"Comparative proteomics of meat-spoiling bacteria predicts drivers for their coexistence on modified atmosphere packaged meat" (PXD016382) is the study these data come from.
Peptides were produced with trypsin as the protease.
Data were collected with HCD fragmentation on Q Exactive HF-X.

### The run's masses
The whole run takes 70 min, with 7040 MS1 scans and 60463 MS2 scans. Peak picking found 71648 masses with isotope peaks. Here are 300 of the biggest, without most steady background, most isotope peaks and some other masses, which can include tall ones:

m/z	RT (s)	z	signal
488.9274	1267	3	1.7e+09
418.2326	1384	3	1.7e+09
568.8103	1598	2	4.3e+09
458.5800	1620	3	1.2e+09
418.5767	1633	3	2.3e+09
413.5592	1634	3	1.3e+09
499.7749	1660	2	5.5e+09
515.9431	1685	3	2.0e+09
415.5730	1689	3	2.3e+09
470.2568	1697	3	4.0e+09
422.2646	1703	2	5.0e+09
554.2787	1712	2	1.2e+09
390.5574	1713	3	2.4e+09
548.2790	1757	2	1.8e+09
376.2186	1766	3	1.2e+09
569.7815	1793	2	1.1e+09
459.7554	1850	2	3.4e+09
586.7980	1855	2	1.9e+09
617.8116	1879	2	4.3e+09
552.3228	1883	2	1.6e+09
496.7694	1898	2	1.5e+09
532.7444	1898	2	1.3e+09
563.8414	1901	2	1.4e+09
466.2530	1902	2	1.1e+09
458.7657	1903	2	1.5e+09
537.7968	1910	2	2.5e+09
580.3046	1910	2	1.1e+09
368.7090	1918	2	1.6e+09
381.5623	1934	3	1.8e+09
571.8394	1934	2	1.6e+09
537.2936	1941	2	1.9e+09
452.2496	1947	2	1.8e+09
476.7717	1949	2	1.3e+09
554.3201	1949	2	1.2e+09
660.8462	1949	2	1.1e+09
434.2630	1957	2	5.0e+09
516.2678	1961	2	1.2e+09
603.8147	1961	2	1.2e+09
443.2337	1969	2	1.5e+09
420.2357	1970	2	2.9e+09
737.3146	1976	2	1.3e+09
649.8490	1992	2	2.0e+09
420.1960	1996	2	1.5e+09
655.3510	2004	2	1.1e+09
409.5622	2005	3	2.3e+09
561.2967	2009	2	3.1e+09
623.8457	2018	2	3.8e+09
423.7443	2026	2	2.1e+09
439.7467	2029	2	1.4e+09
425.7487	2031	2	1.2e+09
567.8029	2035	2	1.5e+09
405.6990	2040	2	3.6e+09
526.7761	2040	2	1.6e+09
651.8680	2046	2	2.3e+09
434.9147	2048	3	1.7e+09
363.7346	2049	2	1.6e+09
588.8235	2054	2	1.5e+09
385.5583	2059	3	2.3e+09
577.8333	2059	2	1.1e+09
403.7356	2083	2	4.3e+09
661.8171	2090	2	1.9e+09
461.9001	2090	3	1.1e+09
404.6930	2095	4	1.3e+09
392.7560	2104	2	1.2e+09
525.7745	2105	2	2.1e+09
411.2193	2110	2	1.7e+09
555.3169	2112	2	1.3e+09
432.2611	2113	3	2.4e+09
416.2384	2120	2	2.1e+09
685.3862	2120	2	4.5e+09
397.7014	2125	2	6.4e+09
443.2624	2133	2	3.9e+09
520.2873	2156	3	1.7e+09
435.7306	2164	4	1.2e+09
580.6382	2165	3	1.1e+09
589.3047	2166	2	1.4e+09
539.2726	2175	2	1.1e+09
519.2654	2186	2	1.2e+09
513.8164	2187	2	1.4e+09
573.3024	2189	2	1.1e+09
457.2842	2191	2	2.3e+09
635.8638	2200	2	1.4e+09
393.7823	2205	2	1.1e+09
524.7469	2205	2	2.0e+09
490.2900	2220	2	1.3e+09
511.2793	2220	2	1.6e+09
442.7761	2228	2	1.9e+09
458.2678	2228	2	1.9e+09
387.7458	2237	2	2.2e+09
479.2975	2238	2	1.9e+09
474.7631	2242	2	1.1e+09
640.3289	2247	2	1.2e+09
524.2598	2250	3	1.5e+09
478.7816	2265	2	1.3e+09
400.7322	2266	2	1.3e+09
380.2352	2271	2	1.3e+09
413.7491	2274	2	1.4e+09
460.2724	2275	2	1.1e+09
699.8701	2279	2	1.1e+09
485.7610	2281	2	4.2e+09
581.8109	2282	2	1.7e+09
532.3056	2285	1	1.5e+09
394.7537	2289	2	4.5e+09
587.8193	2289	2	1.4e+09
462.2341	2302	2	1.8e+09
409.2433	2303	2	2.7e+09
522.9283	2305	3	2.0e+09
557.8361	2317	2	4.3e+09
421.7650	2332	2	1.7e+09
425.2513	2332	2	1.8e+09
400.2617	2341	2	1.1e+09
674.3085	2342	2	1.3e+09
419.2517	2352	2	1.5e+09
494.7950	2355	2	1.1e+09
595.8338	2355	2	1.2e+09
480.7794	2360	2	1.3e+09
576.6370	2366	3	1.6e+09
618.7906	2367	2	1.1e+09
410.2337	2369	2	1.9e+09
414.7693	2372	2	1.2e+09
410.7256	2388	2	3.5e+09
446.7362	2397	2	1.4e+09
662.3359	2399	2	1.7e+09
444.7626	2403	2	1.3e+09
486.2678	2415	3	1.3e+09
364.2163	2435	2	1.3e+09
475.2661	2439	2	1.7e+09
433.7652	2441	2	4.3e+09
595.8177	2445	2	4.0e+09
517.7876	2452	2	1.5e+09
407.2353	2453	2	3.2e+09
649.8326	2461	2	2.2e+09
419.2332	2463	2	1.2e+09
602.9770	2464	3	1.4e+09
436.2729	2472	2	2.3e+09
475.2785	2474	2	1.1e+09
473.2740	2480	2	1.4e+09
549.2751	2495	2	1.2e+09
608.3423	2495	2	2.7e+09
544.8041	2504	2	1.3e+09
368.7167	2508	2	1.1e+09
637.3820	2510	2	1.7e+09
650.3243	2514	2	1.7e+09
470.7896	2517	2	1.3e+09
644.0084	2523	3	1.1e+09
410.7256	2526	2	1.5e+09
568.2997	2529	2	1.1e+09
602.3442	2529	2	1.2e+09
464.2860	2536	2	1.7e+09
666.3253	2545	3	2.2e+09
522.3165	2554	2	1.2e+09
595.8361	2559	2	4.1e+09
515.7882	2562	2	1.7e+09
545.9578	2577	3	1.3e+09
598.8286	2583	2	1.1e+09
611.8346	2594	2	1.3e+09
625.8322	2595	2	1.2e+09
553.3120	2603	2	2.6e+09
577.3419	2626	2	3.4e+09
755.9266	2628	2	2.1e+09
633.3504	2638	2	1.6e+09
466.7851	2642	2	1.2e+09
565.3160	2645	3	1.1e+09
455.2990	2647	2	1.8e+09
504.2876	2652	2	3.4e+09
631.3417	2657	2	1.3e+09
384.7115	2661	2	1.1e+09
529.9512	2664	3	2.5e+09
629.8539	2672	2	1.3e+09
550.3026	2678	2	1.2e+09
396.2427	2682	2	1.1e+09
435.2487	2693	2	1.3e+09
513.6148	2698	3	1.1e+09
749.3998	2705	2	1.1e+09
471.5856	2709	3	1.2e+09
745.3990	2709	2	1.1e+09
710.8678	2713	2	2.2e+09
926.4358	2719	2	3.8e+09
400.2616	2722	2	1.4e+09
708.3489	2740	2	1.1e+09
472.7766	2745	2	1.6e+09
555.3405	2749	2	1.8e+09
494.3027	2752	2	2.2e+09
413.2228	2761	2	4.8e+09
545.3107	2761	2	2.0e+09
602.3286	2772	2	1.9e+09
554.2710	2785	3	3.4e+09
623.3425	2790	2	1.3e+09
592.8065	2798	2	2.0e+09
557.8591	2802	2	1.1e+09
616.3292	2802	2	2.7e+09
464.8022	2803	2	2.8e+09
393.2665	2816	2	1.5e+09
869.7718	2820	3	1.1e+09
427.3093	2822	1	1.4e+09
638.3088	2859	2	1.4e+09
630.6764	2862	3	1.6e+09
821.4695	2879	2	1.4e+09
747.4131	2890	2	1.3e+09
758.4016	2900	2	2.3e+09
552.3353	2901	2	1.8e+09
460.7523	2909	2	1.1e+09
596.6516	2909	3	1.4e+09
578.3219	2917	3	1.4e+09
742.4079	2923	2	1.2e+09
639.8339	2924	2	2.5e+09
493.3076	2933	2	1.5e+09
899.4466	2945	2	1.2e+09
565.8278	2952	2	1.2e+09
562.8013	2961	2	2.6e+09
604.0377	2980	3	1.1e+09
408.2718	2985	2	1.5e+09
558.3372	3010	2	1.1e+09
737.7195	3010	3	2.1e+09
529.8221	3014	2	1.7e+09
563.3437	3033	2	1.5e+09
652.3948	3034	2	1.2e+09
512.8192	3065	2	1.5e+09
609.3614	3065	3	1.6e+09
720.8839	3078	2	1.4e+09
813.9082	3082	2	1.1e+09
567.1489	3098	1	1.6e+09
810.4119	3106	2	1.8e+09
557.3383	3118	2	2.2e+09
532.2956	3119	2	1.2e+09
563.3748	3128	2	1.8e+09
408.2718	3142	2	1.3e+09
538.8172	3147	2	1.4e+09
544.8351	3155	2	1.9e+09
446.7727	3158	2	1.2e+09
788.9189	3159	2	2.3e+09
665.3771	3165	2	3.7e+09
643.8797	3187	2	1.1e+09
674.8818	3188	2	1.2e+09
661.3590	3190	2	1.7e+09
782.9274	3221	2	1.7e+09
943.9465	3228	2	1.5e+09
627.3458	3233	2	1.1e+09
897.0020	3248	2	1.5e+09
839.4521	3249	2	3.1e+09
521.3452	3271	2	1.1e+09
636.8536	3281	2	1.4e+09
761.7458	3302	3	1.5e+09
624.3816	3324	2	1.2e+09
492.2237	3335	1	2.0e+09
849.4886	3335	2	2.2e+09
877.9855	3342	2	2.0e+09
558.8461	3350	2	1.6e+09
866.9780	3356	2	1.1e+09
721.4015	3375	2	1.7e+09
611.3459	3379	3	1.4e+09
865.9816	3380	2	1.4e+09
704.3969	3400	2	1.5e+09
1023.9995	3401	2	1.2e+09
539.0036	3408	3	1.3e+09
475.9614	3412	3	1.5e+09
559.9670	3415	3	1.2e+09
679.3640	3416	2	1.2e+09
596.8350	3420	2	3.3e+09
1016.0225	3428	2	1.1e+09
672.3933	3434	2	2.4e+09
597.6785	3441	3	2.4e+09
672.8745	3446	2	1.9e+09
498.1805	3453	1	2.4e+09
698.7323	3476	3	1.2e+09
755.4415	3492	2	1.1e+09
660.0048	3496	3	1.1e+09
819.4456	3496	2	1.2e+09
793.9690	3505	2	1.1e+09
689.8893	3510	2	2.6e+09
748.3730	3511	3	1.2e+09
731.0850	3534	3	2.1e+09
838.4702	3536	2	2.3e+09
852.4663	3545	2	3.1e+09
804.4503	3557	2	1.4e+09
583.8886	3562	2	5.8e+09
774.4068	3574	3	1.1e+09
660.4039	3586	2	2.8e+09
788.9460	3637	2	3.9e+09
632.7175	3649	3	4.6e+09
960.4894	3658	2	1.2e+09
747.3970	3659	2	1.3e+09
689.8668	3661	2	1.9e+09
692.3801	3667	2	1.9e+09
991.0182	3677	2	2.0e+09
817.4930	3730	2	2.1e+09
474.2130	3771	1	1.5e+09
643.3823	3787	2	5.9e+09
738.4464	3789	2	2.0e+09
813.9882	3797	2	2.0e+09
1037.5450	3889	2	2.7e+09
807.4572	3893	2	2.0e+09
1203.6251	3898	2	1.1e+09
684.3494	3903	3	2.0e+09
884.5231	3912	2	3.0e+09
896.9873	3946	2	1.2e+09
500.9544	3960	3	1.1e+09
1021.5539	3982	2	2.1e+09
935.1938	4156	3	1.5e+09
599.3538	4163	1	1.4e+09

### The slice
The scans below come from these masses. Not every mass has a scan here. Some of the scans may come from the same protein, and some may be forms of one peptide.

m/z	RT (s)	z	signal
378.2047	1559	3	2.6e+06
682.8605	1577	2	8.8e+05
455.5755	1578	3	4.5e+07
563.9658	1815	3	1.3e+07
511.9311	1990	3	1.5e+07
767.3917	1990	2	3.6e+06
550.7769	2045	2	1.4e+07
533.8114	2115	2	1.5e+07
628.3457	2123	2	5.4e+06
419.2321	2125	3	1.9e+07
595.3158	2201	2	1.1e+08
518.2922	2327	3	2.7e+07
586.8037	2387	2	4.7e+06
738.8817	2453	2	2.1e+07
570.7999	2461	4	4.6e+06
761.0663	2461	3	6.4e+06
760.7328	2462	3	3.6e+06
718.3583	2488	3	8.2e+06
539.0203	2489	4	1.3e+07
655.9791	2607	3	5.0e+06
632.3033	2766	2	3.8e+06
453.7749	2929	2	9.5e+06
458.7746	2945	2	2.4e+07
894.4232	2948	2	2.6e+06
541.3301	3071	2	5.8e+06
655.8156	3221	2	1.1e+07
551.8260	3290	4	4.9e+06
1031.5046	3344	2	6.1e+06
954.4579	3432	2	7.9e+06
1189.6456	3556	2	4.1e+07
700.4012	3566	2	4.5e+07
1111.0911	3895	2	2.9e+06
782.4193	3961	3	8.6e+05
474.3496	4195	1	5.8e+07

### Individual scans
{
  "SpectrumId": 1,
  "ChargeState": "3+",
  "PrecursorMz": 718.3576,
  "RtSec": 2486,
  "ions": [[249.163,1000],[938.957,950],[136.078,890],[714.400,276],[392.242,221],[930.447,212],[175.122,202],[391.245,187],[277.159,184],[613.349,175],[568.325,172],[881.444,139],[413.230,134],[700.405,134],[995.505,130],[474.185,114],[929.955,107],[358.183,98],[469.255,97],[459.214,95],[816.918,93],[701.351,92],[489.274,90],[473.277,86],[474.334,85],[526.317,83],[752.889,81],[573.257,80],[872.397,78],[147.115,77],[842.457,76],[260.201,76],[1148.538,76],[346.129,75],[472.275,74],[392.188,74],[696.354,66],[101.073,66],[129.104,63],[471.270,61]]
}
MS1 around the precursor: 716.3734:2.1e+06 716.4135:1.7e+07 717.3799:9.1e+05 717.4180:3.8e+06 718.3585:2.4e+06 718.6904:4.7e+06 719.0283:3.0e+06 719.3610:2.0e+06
Rank 1: YIDEQLRDDYQTSLTHR
Estimated confidence: confident, 99%
Interpreted peaks:
mz,ion
175.12,y1
413.23,y3
526.32,y4
613.35,y5
714.40,y6
842.46,y7
752.89,y12++
816.92,y13++
881.44,y14++
938.96,y15++
995.51,y16++
277.16,b2
392.19,b3
1148.54,b9
929.96,y15-H2O++
930.45,y15-NH3++
249.16,a2
101.07,imm. Q
136.08,imm. Y

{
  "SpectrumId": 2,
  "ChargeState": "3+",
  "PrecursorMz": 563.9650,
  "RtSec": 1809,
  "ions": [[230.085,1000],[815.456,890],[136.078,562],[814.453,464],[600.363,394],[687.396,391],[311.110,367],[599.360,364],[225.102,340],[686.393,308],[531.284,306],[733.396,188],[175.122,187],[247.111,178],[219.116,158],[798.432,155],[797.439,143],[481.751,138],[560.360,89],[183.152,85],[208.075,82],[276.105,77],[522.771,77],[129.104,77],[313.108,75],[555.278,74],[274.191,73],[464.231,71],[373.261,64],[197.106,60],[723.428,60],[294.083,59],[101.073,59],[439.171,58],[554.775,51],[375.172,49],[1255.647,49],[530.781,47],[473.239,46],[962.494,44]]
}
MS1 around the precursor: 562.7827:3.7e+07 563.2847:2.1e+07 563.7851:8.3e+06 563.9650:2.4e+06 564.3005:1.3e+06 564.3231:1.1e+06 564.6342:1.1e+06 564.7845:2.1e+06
Rank 1: SHPLSAGESTYSGIKR
Estimated confidence: probable, 90%
Interpreted peaks:
mz,ion
175.12,y1
560.36,y5
723.43,y6
1255.65,y12
733.40,y14++
225.10,b2
197.11,a2
136.08,imm. Y
Likely interfering peptide: YM[+15.9949]QSPEVVR/2 at m/z 562.78, with y2 274.19, b2 311.11, y3 373.26, b3 439.17, y5 599.36, y6 686.39, y7 814.45

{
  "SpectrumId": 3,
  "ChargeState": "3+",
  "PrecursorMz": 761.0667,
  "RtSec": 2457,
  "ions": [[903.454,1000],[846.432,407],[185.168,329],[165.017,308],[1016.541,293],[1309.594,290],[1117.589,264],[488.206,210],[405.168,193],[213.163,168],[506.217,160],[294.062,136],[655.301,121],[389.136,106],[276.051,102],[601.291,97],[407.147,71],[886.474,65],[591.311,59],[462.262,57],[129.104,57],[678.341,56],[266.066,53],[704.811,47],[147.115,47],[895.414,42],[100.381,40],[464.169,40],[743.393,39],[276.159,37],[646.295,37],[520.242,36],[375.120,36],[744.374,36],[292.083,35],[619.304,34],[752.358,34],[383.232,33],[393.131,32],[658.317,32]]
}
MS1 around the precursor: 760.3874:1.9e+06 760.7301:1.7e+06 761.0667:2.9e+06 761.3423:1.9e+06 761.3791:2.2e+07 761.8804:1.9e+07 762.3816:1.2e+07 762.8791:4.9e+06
Rank 1: HGGSLTEEEVQVKPGDTVELR isolated at M+1
Estimated confidence: possible, 50%
Close rivals: another sequence or form [possible, 50%]
Interpreted peaks:
mz,ion
886.47,y8
520.24,b10++

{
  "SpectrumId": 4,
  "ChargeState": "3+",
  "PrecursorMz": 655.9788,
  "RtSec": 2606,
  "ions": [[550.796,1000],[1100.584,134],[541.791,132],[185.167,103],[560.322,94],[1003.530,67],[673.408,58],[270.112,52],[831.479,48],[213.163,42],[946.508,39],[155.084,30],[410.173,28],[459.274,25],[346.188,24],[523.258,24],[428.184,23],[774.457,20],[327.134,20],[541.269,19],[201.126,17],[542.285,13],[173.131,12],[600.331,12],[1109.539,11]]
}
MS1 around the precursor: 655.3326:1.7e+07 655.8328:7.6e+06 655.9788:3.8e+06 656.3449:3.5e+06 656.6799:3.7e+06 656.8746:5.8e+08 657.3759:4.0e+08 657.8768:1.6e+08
Rank 1: not identified

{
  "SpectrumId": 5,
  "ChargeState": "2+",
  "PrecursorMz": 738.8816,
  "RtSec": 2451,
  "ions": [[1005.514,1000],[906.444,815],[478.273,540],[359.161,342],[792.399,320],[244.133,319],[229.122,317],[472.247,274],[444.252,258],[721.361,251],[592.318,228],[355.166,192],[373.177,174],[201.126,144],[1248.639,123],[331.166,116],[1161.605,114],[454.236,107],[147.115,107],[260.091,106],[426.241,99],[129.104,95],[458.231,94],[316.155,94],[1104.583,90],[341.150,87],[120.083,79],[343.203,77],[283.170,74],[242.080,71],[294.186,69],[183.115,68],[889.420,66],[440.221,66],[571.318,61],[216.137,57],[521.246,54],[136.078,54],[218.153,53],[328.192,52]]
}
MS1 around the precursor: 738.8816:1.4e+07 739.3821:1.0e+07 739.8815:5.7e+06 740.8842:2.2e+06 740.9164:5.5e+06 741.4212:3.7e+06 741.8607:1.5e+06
Rank 1: LDSGVVNAENPSFK
Estimated confidence: confident, 99%
Interpreted peaks:
mz,ion
147.12,y1
294.19,y2
478.27,y4
592.32,y5
721.36,y6
792.40,y7
906.44,y8
1005.51,y9
1104.58,y10
1161.61,y11
1248.64,y12
229.12,b2
316.16,b3
373.18,b4
472.25,b5
571.32,b6
129.10,y1-H2O
889.42,y8-NH3
355.17,b4-H2O
454.24,b5-H2O
201.13,a2
444.25,a5
242.08,internal-DSG-H2O
244.13,internal-SGV
260.09,internal-DSG
341.15,internal-ENP
343.20,internal-SGVV
359.16,internal-DSGV
120.08,imm. F

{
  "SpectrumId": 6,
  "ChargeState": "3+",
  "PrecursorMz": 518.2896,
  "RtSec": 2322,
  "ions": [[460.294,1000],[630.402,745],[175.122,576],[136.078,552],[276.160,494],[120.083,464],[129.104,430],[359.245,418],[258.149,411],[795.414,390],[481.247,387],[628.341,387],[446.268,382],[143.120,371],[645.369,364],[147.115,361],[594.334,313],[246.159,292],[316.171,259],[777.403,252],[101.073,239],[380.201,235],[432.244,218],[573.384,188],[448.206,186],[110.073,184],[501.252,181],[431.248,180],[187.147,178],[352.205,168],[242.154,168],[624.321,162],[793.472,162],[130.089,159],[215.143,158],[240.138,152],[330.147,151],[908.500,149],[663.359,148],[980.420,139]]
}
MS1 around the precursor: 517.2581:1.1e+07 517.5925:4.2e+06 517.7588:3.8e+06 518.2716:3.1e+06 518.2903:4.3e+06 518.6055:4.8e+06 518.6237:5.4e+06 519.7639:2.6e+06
Rank 1: ITHEISNLQAGIEK
Estimated confidence: confident, 99%
Interpreted peaks:
mz,ion
147.12,y1
276.16,y2
446.27,y4
645.37,y6
215.14,b2
352.21,b3
481.25,b4
594.33,b5
795.41,b7
908.50,b8
129.10,y1-H2O
130.09,y1-NH3
258.15,y2-H2O
628.34,y6-NH3
663.36,b6-H2O
777.40,b7-H2O
187.15,a2
242.15,internal-AGI
380.20,internal-HEI
101.07,imm. Q
110.07,imm. H
Likely interfering peptide: DKYHDTYGLTIAR/3 at m/z 518.27, with y1 175.12, y2 246.16, y3 359.25, y4 460.29, y5 573.38, y6 630.40, y7 793.47

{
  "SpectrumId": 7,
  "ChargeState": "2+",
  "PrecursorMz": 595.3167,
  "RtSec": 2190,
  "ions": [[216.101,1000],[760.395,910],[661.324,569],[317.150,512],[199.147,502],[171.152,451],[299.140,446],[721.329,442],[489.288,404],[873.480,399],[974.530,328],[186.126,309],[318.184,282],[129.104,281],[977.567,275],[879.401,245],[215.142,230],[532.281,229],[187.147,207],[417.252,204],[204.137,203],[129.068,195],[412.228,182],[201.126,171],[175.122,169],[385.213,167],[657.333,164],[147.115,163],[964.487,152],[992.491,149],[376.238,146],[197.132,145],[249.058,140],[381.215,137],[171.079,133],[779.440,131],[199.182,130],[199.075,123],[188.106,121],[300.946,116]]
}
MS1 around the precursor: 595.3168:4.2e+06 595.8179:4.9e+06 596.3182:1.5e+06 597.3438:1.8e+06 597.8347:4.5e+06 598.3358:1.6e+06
Rank 1: TNTLVEDVNGK
Estimated confidence: confident, 99%
Interpreted peaks:
mz,ion
147.12,y1
204.14,y2
318.18,y3
417.25,y4
532.28,y5
661.32,y6
760.40,y7
873.48,y8
974.53,y9
216.10,b2
317.15,b3
129.10,y1-H2O
186.13,y2-H2O
199.08,b2-NH3
299.14,b3-H2O
412.23,b4-H2O
188.11,a2
187.15,internal-TL-CO
197.13,internal-TL-H2O
215.14,internal-TL

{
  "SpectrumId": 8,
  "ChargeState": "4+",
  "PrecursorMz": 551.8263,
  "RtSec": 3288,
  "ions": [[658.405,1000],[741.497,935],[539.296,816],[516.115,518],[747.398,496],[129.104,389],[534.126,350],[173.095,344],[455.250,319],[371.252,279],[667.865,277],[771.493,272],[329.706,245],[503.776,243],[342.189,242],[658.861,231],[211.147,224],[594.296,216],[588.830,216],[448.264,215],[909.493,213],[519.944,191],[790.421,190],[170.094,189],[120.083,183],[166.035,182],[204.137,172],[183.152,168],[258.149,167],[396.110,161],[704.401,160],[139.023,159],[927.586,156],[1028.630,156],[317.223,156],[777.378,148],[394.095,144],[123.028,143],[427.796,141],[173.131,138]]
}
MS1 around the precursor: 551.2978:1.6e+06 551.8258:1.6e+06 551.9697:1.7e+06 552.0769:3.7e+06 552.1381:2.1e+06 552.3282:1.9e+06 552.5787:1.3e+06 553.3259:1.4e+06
Rank 1: KVGHTGTLDPAVTGVLPIMIGK
Estimated confidence: confident, 99%
Interpreted peaks:
mz,ion
204.14,y2
317.22,y3
448.26,y4
658.41,y6
329.71,y6++
771.49,y7
927.59,y9
1028.63,y10
909.49,b9
455.25,b9++
503.78,b10++
539.30,b11++
588.83,b12++
667.87,b14++
129.10,y1-H2O
211.15,b2-NH3
658.86,b14-H2O++
258.15,internal-VTG
342.19,internal-PIM

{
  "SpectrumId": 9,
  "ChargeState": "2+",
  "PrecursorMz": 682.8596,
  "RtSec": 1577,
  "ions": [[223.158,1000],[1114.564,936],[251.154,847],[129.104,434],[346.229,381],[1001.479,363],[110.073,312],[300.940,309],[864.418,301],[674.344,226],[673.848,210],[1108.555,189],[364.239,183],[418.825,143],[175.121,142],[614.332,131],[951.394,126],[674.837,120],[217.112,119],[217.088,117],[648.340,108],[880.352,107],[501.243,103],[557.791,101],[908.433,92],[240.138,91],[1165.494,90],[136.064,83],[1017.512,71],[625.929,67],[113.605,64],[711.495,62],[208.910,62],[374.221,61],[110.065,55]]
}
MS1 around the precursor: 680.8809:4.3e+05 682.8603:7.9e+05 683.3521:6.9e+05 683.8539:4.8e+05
Rank 1: HILHTDEGTSVR
Estimated confidence: probable, 90%
Interpreted peaks:
mz,ion
175.12,y1
648.34,y6
864.42,y8
1001.48,y9
501.24,y9++
1114.56,y10
557.79,y10++
614.33,y11++
251.15,b2
364.24,b3
346.23,b3-H2O
223.16,a2
673.85,prec-H2O++
674.34,prec-NH3++
110.07,imm. H

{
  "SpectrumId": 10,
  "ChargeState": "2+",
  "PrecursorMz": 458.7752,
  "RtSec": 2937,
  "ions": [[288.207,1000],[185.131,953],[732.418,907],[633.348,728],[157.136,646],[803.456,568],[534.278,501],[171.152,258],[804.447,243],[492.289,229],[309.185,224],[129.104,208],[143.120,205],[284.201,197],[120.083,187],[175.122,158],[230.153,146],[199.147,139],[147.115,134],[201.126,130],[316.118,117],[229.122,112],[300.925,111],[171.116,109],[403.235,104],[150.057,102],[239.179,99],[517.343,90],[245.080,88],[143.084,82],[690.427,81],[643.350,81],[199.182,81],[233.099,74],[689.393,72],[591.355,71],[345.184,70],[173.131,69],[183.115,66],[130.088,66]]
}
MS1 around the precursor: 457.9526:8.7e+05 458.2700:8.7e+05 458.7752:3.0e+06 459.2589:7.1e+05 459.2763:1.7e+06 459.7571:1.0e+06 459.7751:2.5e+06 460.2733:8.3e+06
Rank 1: IAVVMDLR
Estimated confidence: confident, 99%
Interpreted peaks:
mz,ion
175.12,y1
288.21,y2
403.24,y3
534.28,y4
633.35,y5
732.42,y6
803.46,y7
185.13,b2
284.20,b3
157.14,a2
143.12,internal-AV-CO
171.12,internal-AV
171.15,internal-VV-CO
199.15,internal-VV
201.13,internal-DL-CO
229.12,internal-DL

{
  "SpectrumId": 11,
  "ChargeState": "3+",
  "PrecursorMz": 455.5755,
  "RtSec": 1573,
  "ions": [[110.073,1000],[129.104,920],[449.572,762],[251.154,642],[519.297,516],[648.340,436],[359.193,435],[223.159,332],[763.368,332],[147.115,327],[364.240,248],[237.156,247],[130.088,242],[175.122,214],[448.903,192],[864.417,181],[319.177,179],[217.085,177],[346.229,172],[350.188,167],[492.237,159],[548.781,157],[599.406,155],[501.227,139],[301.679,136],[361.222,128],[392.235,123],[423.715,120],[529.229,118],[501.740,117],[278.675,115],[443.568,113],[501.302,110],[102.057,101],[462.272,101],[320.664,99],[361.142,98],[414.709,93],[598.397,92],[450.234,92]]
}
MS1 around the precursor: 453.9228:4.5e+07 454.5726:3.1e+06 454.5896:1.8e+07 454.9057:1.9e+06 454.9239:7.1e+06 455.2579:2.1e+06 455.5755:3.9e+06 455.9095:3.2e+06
Same neutral mass as scan 9, in a different charge state and at about the same time. The peaks in common include that scan's b2, b3, y1, y6 and y8.
Rank 1: HILHTDEGTSVR
Estimated confidence: confident, 99%
Interpreted peaks:
mz,ion
175.12,y1
361.22,y3
462.27,y4
519.30,y5
648.34,y6
763.37,y7
864.42,y8
251.15,b2
364.24,b3
501.30,b4
301.68,b5++
359.19,b6++
423.72,b7++
492.24,y9-H2O++
548.78,y10-H2O++
346.23,b3-H2O
350.19,b6-H2O++
414.71,b7-H2O++
223.16,a2
449.57,prec-H2O+++
217.09,internal-TD
102.06,imm. E
110.07,imm. H

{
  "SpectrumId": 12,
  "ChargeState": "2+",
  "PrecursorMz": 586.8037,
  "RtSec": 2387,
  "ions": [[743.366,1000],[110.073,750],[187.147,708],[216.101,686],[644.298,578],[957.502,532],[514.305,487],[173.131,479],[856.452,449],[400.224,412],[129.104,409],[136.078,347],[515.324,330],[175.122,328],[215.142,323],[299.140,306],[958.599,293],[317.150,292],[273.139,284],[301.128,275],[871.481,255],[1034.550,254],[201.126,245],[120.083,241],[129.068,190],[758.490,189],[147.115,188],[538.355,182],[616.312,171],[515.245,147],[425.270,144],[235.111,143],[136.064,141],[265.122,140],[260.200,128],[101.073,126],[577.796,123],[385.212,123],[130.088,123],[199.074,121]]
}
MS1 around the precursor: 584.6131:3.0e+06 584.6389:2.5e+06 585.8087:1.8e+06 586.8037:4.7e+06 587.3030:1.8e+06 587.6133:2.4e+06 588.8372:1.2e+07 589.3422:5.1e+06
Relative to scan 7, this peptide measures about 17.03 Da lighter. Recurring here: scan 7's b2, b3 and y1. Moved by the same mass: that scan's y4 to 400.22, y6 to 644.30, y7 to 743.37, y8 to 856.45, y9 to 957.50.
Rank 1: TNTLVEDVN[-17.0265]GK
Estimated confidence: likely, 70%
Close rivals: another sequence or form [unlikely, 30%]
Interpreted peaks:
mz,ion
147.12,y1
400.22,y4
644.30,y6
743.37,y7
856.45,y8
957.50,y9
216.10,b2
317.15,b3
129.10,y1-H2O
130.09,y1-NH3
199.07,b2-NH3
299.14,b3-H2O
577.80,prec-H2O++

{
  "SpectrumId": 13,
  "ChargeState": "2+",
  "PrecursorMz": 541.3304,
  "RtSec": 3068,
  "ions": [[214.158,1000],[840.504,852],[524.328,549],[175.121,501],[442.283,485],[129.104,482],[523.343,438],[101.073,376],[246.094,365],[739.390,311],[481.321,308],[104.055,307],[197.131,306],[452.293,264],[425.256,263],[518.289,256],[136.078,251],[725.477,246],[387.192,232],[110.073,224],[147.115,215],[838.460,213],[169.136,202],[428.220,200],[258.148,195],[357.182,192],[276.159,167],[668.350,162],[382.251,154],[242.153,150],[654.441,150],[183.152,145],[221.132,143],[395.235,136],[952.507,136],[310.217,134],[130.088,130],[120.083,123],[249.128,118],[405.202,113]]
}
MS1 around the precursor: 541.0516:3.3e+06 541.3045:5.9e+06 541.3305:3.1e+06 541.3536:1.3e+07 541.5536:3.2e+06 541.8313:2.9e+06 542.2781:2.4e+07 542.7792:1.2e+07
Rank 1: none found

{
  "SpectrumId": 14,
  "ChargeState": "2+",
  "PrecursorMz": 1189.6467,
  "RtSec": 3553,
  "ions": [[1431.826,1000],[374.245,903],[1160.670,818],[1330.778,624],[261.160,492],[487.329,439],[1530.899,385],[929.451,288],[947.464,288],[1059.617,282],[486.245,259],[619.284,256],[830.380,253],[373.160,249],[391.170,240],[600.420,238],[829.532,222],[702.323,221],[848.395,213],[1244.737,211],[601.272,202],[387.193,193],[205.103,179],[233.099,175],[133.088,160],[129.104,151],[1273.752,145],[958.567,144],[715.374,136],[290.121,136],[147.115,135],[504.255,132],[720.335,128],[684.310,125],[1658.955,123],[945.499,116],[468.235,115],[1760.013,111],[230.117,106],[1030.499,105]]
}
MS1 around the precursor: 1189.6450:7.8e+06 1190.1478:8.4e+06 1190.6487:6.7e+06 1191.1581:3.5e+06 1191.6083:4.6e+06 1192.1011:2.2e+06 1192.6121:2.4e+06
Rank 1: TMGTLDTQVTGITTETQLILNK
Estimated confidence: confident, 99%
Interpreted peaks:
mz,ion
147.12,y1
261.16,y2
374.25,y3
487.33,y4
600.42,y5
829.53,y7
958.57,y8
1059.62,y9
1160.67,y10
1273.75,y11
1330.78,y12
1431.83,y13
1530.90,y14
1658.96,y15
1760.01,y16
233.10,b2
290.12,b3
391.17,b4
504.26,b5
619.28,b6
720.34,b7
848.40,b8
947.46,b9
129.10,y1-H2O
373.16,b4-H2O
486.25,b5-H2O
601.27,b6-H2O
702.32,b7-H2O
830.38,b8-H2O
929.45,b9-H2O
1030.50,b10-H2O
205.10,a2
230.12,internal-TQ
387.19,internal-GTLD

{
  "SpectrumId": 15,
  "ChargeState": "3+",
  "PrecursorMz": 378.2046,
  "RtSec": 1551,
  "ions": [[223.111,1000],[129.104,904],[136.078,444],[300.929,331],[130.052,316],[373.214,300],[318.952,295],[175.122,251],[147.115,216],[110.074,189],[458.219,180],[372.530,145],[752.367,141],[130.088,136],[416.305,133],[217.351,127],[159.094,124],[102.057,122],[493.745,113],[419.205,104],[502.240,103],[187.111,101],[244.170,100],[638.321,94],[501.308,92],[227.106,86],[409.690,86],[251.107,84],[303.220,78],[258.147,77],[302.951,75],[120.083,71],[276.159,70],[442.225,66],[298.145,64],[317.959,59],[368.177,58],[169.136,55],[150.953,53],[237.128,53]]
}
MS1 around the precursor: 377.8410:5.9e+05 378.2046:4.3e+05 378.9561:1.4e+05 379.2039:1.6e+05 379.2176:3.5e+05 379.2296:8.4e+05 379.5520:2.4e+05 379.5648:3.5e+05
Rank 1: KEGMWKPEK
Estimated confidence: confident, 98%
Interpreted peaks:
mz,ion
147.12,y1
276.16,y2
373.21,y3
187.11,y3++
501.31,y4
258.15,b2
493.75,b8++
129.10,y1-H2O
130.09,y1-NH3
298.15,b3-NH3
372.53,prec-NH3+++
102.06,imm. E
159.09,imm. W

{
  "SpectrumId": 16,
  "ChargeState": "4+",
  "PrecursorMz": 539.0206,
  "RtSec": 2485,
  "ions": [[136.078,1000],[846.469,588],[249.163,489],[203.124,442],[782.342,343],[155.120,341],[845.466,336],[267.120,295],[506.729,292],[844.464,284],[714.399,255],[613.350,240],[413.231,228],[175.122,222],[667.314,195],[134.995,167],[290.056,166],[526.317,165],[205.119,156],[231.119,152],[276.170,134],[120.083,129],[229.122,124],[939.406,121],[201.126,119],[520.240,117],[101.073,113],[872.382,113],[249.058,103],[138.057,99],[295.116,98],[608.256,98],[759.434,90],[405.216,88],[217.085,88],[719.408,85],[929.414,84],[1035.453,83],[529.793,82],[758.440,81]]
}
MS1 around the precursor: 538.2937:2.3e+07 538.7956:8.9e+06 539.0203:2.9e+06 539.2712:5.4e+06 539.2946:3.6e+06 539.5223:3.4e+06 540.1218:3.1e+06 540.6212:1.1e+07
Same neutral mass as scan 1, at another charge and at about the same time. The peaks in common include that scan's y1, y3, y4, y5 and y6.
Rank 1: YIDEQLRDDYQTSLTHR
Estimated confidence: probable, 90%
Interpreted peaks:
mz,ion
175.12,y1
413.23,y3
526.32,y4
613.35,y5
205.12,y5+++
714.40,y6
249.16,a2
101.07,imm. Q
136.08,imm. Y

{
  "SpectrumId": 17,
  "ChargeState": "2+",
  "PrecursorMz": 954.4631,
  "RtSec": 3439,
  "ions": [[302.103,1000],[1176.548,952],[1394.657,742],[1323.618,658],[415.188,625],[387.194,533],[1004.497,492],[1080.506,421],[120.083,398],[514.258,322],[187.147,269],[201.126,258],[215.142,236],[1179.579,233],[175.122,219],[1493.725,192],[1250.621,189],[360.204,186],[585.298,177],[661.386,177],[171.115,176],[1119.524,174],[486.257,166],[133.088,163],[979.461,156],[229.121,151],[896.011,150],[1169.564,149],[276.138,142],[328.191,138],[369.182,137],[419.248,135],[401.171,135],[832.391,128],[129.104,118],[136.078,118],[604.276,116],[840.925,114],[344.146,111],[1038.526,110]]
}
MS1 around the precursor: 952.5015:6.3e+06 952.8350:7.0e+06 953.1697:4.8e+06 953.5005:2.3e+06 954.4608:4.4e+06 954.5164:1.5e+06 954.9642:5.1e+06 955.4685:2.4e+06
Rank 1: ADDIVAFGDGGNDLEMLR
Estimated confidence: confident, 99%
Interpreted peaks:
mz,ion
175.12,y1
419.25,y3
661.39,y5
1004.50,y9
1119.52,y10
1176.55,y11
1323.62,y12
1394.66,y13
1493.73,y14
302.10,b3
415.19,b4
514.26,b5
585.30,b6
387.19,a4
171.12,internal-VA
201.13,internal-DI-CO
229.12,internal-DI
276.14,internal-AFG
328.19,internal-DIV
120.08,imm. F
Likely interfering peptide: TLEEGQAVTFEVEDGQR/2 at m/z 954.47, with b2 215.14, y3 360.20, y5 604.28, y7 832.39, y8 979.46, y9 1080.51, y10 1179.58, y11 1250.62

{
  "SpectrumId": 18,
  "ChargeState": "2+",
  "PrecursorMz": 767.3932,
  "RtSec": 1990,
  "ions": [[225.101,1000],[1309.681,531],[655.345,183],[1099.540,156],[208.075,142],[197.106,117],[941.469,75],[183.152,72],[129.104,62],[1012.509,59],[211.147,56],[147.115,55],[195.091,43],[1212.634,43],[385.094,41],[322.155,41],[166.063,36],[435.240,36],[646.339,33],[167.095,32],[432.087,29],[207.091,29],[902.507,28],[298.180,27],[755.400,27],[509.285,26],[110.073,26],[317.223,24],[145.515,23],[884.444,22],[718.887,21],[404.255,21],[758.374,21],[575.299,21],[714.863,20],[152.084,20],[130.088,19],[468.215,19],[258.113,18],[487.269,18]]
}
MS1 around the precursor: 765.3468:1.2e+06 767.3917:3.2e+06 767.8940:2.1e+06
Relative to scan 2, the neutral mass is about 156.10 Da lighter. Recurring here: scan 2's b2. Shifted by that mass, divided by the ion's charge: that scan's y5 to 404.26 (y4 here), y12 to 1099.54 (y11 here), y14++ to 655.35 (y13++ here).
Rank 1: SHPLSAGESTYSGIK
Estimated confidence: confident, 99%
Interpreted peaks:
mz,ion
147.12,y1
317.22,y3
404.26,y4
755.40,y7
884.44,y8
941.47,y9
1012.51,y10
1099.54,y11
1212.63,y12
1309.68,y13
655.35,y13++
225.10,b2
322.16,b3
435.24,b4
129.10,y1-H2O
130.09,y1-NH3
646.34,y13-H2O++
714.86,y14-H2O++
207.09,b2-H2O
575.30,b6-H2O
197.11,a2
183.15,internal-PL-CO
211.15,internal-PL
258.11,internal-AGE
298.18,internal-PLS
110.07,imm. H

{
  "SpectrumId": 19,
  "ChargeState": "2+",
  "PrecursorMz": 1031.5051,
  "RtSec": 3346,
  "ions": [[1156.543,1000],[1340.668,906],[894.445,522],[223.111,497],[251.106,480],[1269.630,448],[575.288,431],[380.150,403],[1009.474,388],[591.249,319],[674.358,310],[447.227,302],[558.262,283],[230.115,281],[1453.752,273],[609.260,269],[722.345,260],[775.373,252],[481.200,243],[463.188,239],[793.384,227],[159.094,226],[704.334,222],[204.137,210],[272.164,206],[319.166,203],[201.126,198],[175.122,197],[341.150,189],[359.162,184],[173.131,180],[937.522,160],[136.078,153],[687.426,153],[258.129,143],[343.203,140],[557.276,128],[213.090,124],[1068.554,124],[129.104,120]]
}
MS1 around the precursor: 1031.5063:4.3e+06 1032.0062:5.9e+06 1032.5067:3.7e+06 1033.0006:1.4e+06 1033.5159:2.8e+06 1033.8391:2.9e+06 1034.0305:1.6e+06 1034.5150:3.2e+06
Rank 1: SYETQIAIFDGYVQQDGK
Estimated confidence: confident, 99%
Interpreted peaks:
mz,ion
204.14,y2
319.17,y3
447.23,y4
575.29,y5
674.36,y6
894.45,y8
1009.47,y9
1156.54,y10
1269.63,y11
1340.67,y12
1453.75,y13
251.11,b2
380.15,b3
481.20,b4
609.26,b5
722.35,b6
793.38,b7
129.10,y1-H2O
557.28,y5-H2O
558.26,y5-NH3
463.19,b4-H2O
591.25,b5-H2O
704.33,b6-H2O
775.37,b7-H2O
223.11,a2
230.12,internal-TQ
341.15,internal-ETQ-H2O
343.20,internal-TQI
359.16,internal-ETQ
136.08,imm. Y

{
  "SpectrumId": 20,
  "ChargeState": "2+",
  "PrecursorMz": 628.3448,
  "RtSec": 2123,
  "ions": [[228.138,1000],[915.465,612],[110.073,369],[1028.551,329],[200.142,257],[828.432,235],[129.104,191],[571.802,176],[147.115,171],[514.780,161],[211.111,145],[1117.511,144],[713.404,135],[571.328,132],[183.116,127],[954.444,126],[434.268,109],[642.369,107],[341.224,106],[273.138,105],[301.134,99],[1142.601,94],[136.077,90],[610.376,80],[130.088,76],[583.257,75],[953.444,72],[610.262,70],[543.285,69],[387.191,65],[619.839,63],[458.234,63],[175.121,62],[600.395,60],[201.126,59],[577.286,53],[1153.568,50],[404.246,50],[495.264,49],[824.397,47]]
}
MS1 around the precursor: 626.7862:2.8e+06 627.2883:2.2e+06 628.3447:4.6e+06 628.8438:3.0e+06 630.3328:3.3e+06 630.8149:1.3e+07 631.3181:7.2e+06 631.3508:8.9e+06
Rank 1: INLSDAAHSTVK
Estimated confidence: confident, 99%
Interpreted peaks:
mz,ion
147.12,y1
434.27,y4
571.33,y5
642.37,y6
713.40,y7
828.43,y8
915.47,y9
458.23,y9++
1028.55,y10
514.78,y10++
1142.60,y11
571.80,y11++
228.14,b2
341.22,b3
543.29,b5
129.10,y1-H2O
130.09,y1-NH3
211.11,b2-NH3
200.14,a2
183.12,internal-LS-H2O
201.13,internal-LS
387.19,internal-LSDA
110.07,imm. H

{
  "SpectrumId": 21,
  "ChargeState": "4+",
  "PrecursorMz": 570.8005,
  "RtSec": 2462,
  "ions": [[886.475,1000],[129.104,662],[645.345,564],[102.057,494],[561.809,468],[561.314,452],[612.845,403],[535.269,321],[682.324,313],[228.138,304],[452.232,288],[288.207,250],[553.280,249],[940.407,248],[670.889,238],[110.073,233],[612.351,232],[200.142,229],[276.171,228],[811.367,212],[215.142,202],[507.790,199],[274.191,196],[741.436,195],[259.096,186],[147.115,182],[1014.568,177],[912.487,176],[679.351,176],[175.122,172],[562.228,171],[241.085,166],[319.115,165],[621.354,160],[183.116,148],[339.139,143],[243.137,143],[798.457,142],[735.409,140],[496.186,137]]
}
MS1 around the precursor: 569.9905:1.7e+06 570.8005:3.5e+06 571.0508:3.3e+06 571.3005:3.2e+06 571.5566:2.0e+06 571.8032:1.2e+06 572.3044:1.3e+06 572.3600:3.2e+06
Rank 1: HGGSLTEEEVQVKPGDTVELR
Estimated confidence: confident, 99%
Interpreted peaks:
mz,ion
175.12,y1
288.21,y2
886.48,y8
1014.57,y9
507.79,y9++
621.35,y11++
670.89,y12++
735.41,y13++
452.23,b5
553.28,b6
682.32,b7
811.37,b8
940.41,b9
612.35,y11-H2O++
612.85,y11-NH3++
535.27,b6-H2O
200.14,internal-VQ-CO
215.14,internal-LT
228.14,internal-VQ
241.09,internal-EE-H2O
243.14,internal-EL
259.10,internal-EE
102.06,imm. E
110.07,imm. H

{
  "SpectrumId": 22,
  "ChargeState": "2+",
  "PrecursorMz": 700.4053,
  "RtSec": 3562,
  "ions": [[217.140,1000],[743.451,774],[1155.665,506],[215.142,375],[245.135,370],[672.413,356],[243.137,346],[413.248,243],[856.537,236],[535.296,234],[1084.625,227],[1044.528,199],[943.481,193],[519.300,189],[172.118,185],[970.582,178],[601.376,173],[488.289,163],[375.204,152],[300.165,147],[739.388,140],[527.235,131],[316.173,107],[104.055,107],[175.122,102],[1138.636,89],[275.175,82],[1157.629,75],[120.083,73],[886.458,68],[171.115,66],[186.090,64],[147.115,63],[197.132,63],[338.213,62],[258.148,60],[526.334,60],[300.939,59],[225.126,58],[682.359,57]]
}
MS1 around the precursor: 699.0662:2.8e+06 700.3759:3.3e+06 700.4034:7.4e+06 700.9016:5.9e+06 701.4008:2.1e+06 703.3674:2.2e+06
Rank 1: MIANNLAALLAER
Estimated confidence: probable, 90%
Interpreted peaks:
mz,ion
175.12,y1
375.20,y3
488.29,y4
601.38,y5
672.41,y6
743.45,y7
856.54,y8
970.58,y9
1084.63,y10
1155.67,y11
245.14,b2
316.17,b3
1138.64,y11-NH3
527.24,b5-NH3
217.14,a2
186.09,internal-AN
104.06,imm. M

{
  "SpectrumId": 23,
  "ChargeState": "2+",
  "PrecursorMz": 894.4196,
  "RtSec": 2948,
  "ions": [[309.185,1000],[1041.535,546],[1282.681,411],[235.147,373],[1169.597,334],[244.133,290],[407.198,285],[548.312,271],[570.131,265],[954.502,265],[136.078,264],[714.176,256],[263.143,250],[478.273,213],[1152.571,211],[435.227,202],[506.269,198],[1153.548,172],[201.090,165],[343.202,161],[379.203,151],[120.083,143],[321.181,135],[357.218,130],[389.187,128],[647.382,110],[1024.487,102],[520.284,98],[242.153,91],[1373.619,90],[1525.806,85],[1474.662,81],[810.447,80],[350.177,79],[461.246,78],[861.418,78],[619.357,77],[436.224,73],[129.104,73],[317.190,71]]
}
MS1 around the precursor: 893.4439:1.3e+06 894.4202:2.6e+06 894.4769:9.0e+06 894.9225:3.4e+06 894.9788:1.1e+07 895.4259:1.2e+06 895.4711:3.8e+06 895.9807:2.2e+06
Rank 1: EAITGYEYESWHFR
Estimated confidence: possible, 60%
Close rivals: another sequence or form [possible, 40%]
Interpreted peaks:
mz,ion
1474.66,y11
201.09,b2
120.08,imm. F
136.08,imm. Y

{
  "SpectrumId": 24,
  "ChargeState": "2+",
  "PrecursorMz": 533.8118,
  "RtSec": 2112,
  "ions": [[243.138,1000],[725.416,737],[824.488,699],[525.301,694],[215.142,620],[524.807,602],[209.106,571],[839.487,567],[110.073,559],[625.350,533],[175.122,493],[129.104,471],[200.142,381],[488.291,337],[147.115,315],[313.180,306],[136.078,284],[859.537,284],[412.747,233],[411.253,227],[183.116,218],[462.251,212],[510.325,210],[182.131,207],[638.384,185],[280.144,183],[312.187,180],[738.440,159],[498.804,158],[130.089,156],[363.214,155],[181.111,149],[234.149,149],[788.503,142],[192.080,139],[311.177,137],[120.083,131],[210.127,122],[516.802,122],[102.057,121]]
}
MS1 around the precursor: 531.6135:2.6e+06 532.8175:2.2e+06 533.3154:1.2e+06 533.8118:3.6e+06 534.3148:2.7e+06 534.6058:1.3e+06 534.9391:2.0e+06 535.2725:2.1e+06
Rank 1: QVTIHALER
Estimated confidence: confident, 99%
Interpreted peaks:
mz,ion
175.12,y1
488.29,y4
625.35,y5
313.18,y5++
738.44,y6
839.49,y7
210.13,b2-H2O
311.18,b3-H2O
200.14,a2
524.81,prec-H2O++
525.30,prec-NH3++
102.06,imm. E
110.07,imm. H

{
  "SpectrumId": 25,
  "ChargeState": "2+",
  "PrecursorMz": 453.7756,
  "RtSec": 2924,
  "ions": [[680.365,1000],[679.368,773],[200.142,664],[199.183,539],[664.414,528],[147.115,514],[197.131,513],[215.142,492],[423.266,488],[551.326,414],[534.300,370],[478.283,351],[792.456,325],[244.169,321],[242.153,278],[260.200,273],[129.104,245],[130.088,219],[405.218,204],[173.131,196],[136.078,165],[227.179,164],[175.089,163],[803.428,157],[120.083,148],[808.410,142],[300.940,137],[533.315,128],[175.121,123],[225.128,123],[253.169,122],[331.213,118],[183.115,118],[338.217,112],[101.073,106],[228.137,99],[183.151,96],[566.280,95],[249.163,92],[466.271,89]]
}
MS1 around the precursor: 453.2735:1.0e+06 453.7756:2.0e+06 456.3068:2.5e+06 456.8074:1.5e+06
Rank 1: ELLQYLK
Estimated confidence: confident, 99%
Interpreted peaks:
mz,ion
147.12,y1
260.20,y2
423.27,y3
551.33,y4
664.41,y5
129.10,y1-H2O
130.09,y1-NH3
533.32,y4-H2O
534.30,y4-NH3
225.13,b2-H2O
466.27,b4-H2O
215.14,a2
405.22,internal-LQY
101.07,imm. Q
136.08,imm. Y

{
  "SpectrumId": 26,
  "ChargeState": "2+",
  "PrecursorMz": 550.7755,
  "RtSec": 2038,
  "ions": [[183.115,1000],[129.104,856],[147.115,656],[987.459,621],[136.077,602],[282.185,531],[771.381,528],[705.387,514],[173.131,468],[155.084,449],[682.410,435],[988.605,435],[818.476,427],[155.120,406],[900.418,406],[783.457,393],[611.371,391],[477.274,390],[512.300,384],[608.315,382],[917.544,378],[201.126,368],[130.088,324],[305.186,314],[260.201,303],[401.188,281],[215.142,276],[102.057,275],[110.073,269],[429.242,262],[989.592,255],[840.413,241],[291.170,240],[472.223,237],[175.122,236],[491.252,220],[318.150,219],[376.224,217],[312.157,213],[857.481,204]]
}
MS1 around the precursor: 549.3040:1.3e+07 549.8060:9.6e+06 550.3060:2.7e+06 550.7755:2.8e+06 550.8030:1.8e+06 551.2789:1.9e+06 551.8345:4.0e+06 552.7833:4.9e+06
Rank 1: LSEYMTATGK
Estimated confidence: confident, 99%
Interpreted peaks:
mz,ion
147.12,y1
305.19,y3
376.22,y4
477.27,y5
608.32,y6
771.38,y7
900.42,y8
987.46,y9
201.13,b2
129.10,y1-H2O
130.09,y1-NH3
183.12,b2-H2O
312.16,b3-H2O
173.13,a2
102.06,imm. E
136.08,imm. Y

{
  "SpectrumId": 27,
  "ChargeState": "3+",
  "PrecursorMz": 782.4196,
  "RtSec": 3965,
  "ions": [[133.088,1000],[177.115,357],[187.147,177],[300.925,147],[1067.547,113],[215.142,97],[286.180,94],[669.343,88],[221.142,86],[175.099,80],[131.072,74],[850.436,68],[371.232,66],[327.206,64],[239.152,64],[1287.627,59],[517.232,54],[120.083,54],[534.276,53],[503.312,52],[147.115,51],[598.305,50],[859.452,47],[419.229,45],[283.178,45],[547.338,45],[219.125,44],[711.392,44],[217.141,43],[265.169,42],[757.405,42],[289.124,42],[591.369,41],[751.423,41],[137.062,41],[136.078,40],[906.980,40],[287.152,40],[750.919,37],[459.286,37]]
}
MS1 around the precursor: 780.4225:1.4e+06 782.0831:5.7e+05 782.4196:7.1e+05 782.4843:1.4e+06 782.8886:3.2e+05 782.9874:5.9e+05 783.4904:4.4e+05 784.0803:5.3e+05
Rank 1: TLAVM[+15.9949]LGELLGYPAHMEDLVR isolated at M+1
Estimated confidence: probable, 90%
Interpreted peaks:
mz,ion
1067.55,y9
534.28,y9++
1287.63,y11
757.41,y13++
850.44,y15++
906.98,y16++
215.14,b2
286.18,b3
187.15,a2
136.08,imm. Y

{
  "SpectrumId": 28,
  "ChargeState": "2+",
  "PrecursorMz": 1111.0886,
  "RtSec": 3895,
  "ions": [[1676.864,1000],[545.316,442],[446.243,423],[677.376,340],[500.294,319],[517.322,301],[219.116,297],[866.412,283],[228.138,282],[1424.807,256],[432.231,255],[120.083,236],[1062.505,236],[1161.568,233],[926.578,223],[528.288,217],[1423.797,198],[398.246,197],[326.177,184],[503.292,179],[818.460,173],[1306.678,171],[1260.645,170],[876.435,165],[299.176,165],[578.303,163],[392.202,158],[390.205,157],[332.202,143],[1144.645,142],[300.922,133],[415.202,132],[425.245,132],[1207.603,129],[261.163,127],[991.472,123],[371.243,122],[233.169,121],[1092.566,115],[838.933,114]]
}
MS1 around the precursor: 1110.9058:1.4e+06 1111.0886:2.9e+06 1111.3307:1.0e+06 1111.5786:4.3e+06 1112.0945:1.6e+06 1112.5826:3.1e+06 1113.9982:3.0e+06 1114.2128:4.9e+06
Rank 1: FALNVPDTETTTIMAIINEK
Estimated confidence: probable, 90%
Interpreted peaks:
mz,ion
390.21,y3
503.29,y4
818.46,y7
1676.86,y15
838.93,y15++
219.12,b2
332.20,b3
446.24,b4
545.32,b5
528.29,b5-NH3
517.32,a5
299.18,internal-ALN
398.25,internal-ALNV
120.08,imm. F

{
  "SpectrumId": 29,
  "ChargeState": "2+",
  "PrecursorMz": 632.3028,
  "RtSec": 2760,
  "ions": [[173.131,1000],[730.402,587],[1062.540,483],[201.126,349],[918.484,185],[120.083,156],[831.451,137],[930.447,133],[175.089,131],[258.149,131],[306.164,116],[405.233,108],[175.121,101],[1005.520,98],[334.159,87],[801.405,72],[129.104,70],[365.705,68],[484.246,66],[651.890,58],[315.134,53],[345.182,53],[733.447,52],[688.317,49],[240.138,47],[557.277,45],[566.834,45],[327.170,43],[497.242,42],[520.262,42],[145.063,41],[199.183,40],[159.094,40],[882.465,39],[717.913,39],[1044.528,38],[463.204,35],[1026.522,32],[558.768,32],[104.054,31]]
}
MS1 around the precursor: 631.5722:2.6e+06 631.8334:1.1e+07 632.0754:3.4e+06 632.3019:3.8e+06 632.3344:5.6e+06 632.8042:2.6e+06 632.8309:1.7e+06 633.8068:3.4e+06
Rank 1: FWELMHESGK
Estimated confidence: confident, 99%
Interpreted peaks:
mz,ion
557.28,y5
688.32,y6
801.41,y7
930.45,y8
558.77,y9++
334.16,b2
463.20,b3
129.10,y1-H2O
306.16,a2
104.05,imm. M
120.08,imm. F
159.09,imm. W

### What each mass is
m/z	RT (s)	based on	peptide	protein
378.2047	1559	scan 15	KEGMWKPEK	truB
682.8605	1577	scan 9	HILHTDEGTSVR	HTH cro/C1-type domain-containing protein (A0A1D2LX34)
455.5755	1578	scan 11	HILHTDEGTSVR	HTH cro/C1-type domain-containing protein (A0A1D2LX34)
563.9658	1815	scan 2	SHPLSAGESTYSGIKR	yvcJ
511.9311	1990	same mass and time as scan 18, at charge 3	SHPLSAGESTYSGIK	yvcJ
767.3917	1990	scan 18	SHPLSAGESTYSGIK	yvcJ
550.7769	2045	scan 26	LSEYMTATGK	truB
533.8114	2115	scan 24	QVTIHALER	truB
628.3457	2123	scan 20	INLSDAAHSTVK	truB
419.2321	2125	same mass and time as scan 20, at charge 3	INLSDAAHSTVK	truB
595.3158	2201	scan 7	TNTLVEDVNGK	DUF948 domain-containing protein (A0A1D2JX49)
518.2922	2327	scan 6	ITHEISNLQAGIEK	HTH cro/C1-type domain-containing protein (A0A1D2LX34)
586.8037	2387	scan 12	TNTLVEDVN[-17.0265]GK (uncertain)	DUF948 domain-containing protein (A0A1D2JX49), if the peptide is right
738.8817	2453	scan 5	LDSGVVNAENPSFK	truB
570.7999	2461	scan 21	HGGSLTEEEVQVKPGDTVELR	truB
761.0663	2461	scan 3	HGGSLTEEEVQVKPGDTVELR isolated at M+1 (only a guess)	truB, if the peptide is right
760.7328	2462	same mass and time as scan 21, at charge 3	HGGSLTEEEVQVKPGDTVELR	truB
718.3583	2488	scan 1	YIDEQLRDDYQTSLTHR	yvcJ
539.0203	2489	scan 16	YIDEQLRDDYQTSLTHR	yvcJ
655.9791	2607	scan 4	unknown	-
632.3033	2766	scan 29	FWELMHESGK	yvcJ
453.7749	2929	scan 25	ELLQYLK	yvcJ
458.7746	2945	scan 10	IAVVMDLR	yvcJ
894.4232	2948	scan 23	EAITGYEYESWHFR (uncertain)	ldcB, if the peptide is right
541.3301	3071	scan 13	unknown	-
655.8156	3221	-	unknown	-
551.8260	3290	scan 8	KVGHTGTLDPAVTGVLPIMIGK	truB
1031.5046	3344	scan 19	SYETQIAIFDGYVQQDGK	ldcB
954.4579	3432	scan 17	ADDIVAFGDGGNDLEMLR	Putative phosphatase (A0A2X0QWM1)
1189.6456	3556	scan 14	TMGTLDTQVTGITTETQLILNK	DUF948 domain-containing protein (A0A1D2JX49)
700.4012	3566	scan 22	MIANNLAALLAER	HTH cro/C1-type domain-containing protein (A0A1D2LX34)
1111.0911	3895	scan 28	FALNVPDTETTTIMAIINEK	Putative phosphatase (A0A2X0QWM1)
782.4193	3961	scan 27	TLAVM[+15.9949]LGELLGYPAHMEDLVR isolated at M+1	truB
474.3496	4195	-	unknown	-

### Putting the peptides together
- Scans 1, 2, 10, 16, 18, 25 and 29: 6 peptides of GTPase possibly involved in regulator sRNA degradation (yvcJ, A0A2X0QHX9). These scans cover residues 46-55, 58-65, 110-125, 128-134 and 267-283 of its 291 residues.
- Scans 5, 8, 15, 20, 21, 24, 26 and 27: 8 peptides of tRNA pseudouridine synthase B (truB, A0A2X0QRZ1). These scans cover residues 30-51, 55-64, 144-166, 179-199, 242-274 and 292-300 of its 309 residues. Scan 3 may belong here too.
- Scans 6, 9, 11 and 22: 3 peptides of HTH cro/C1-type domain-containing protein (BTBSAS_10123, A0A1D2LX34). These scans cover residues 1-13, 71-84 and 118-129 of its 202 residues.
- Scans 7 and 14: 2 peptides of DUF948 domain-containing protein (BTBSAS_200006, A0A1D2JX49). These scans cover residues 40-72 of its 142 residues. Scan 12 may belong here too.
- Scans 17 and 28: 2 peptides of Putative phosphatase (BTBSAS_10043, A0A2X0QWM1). These scans cover residues 149-168 and 207-224 of its 265 residues.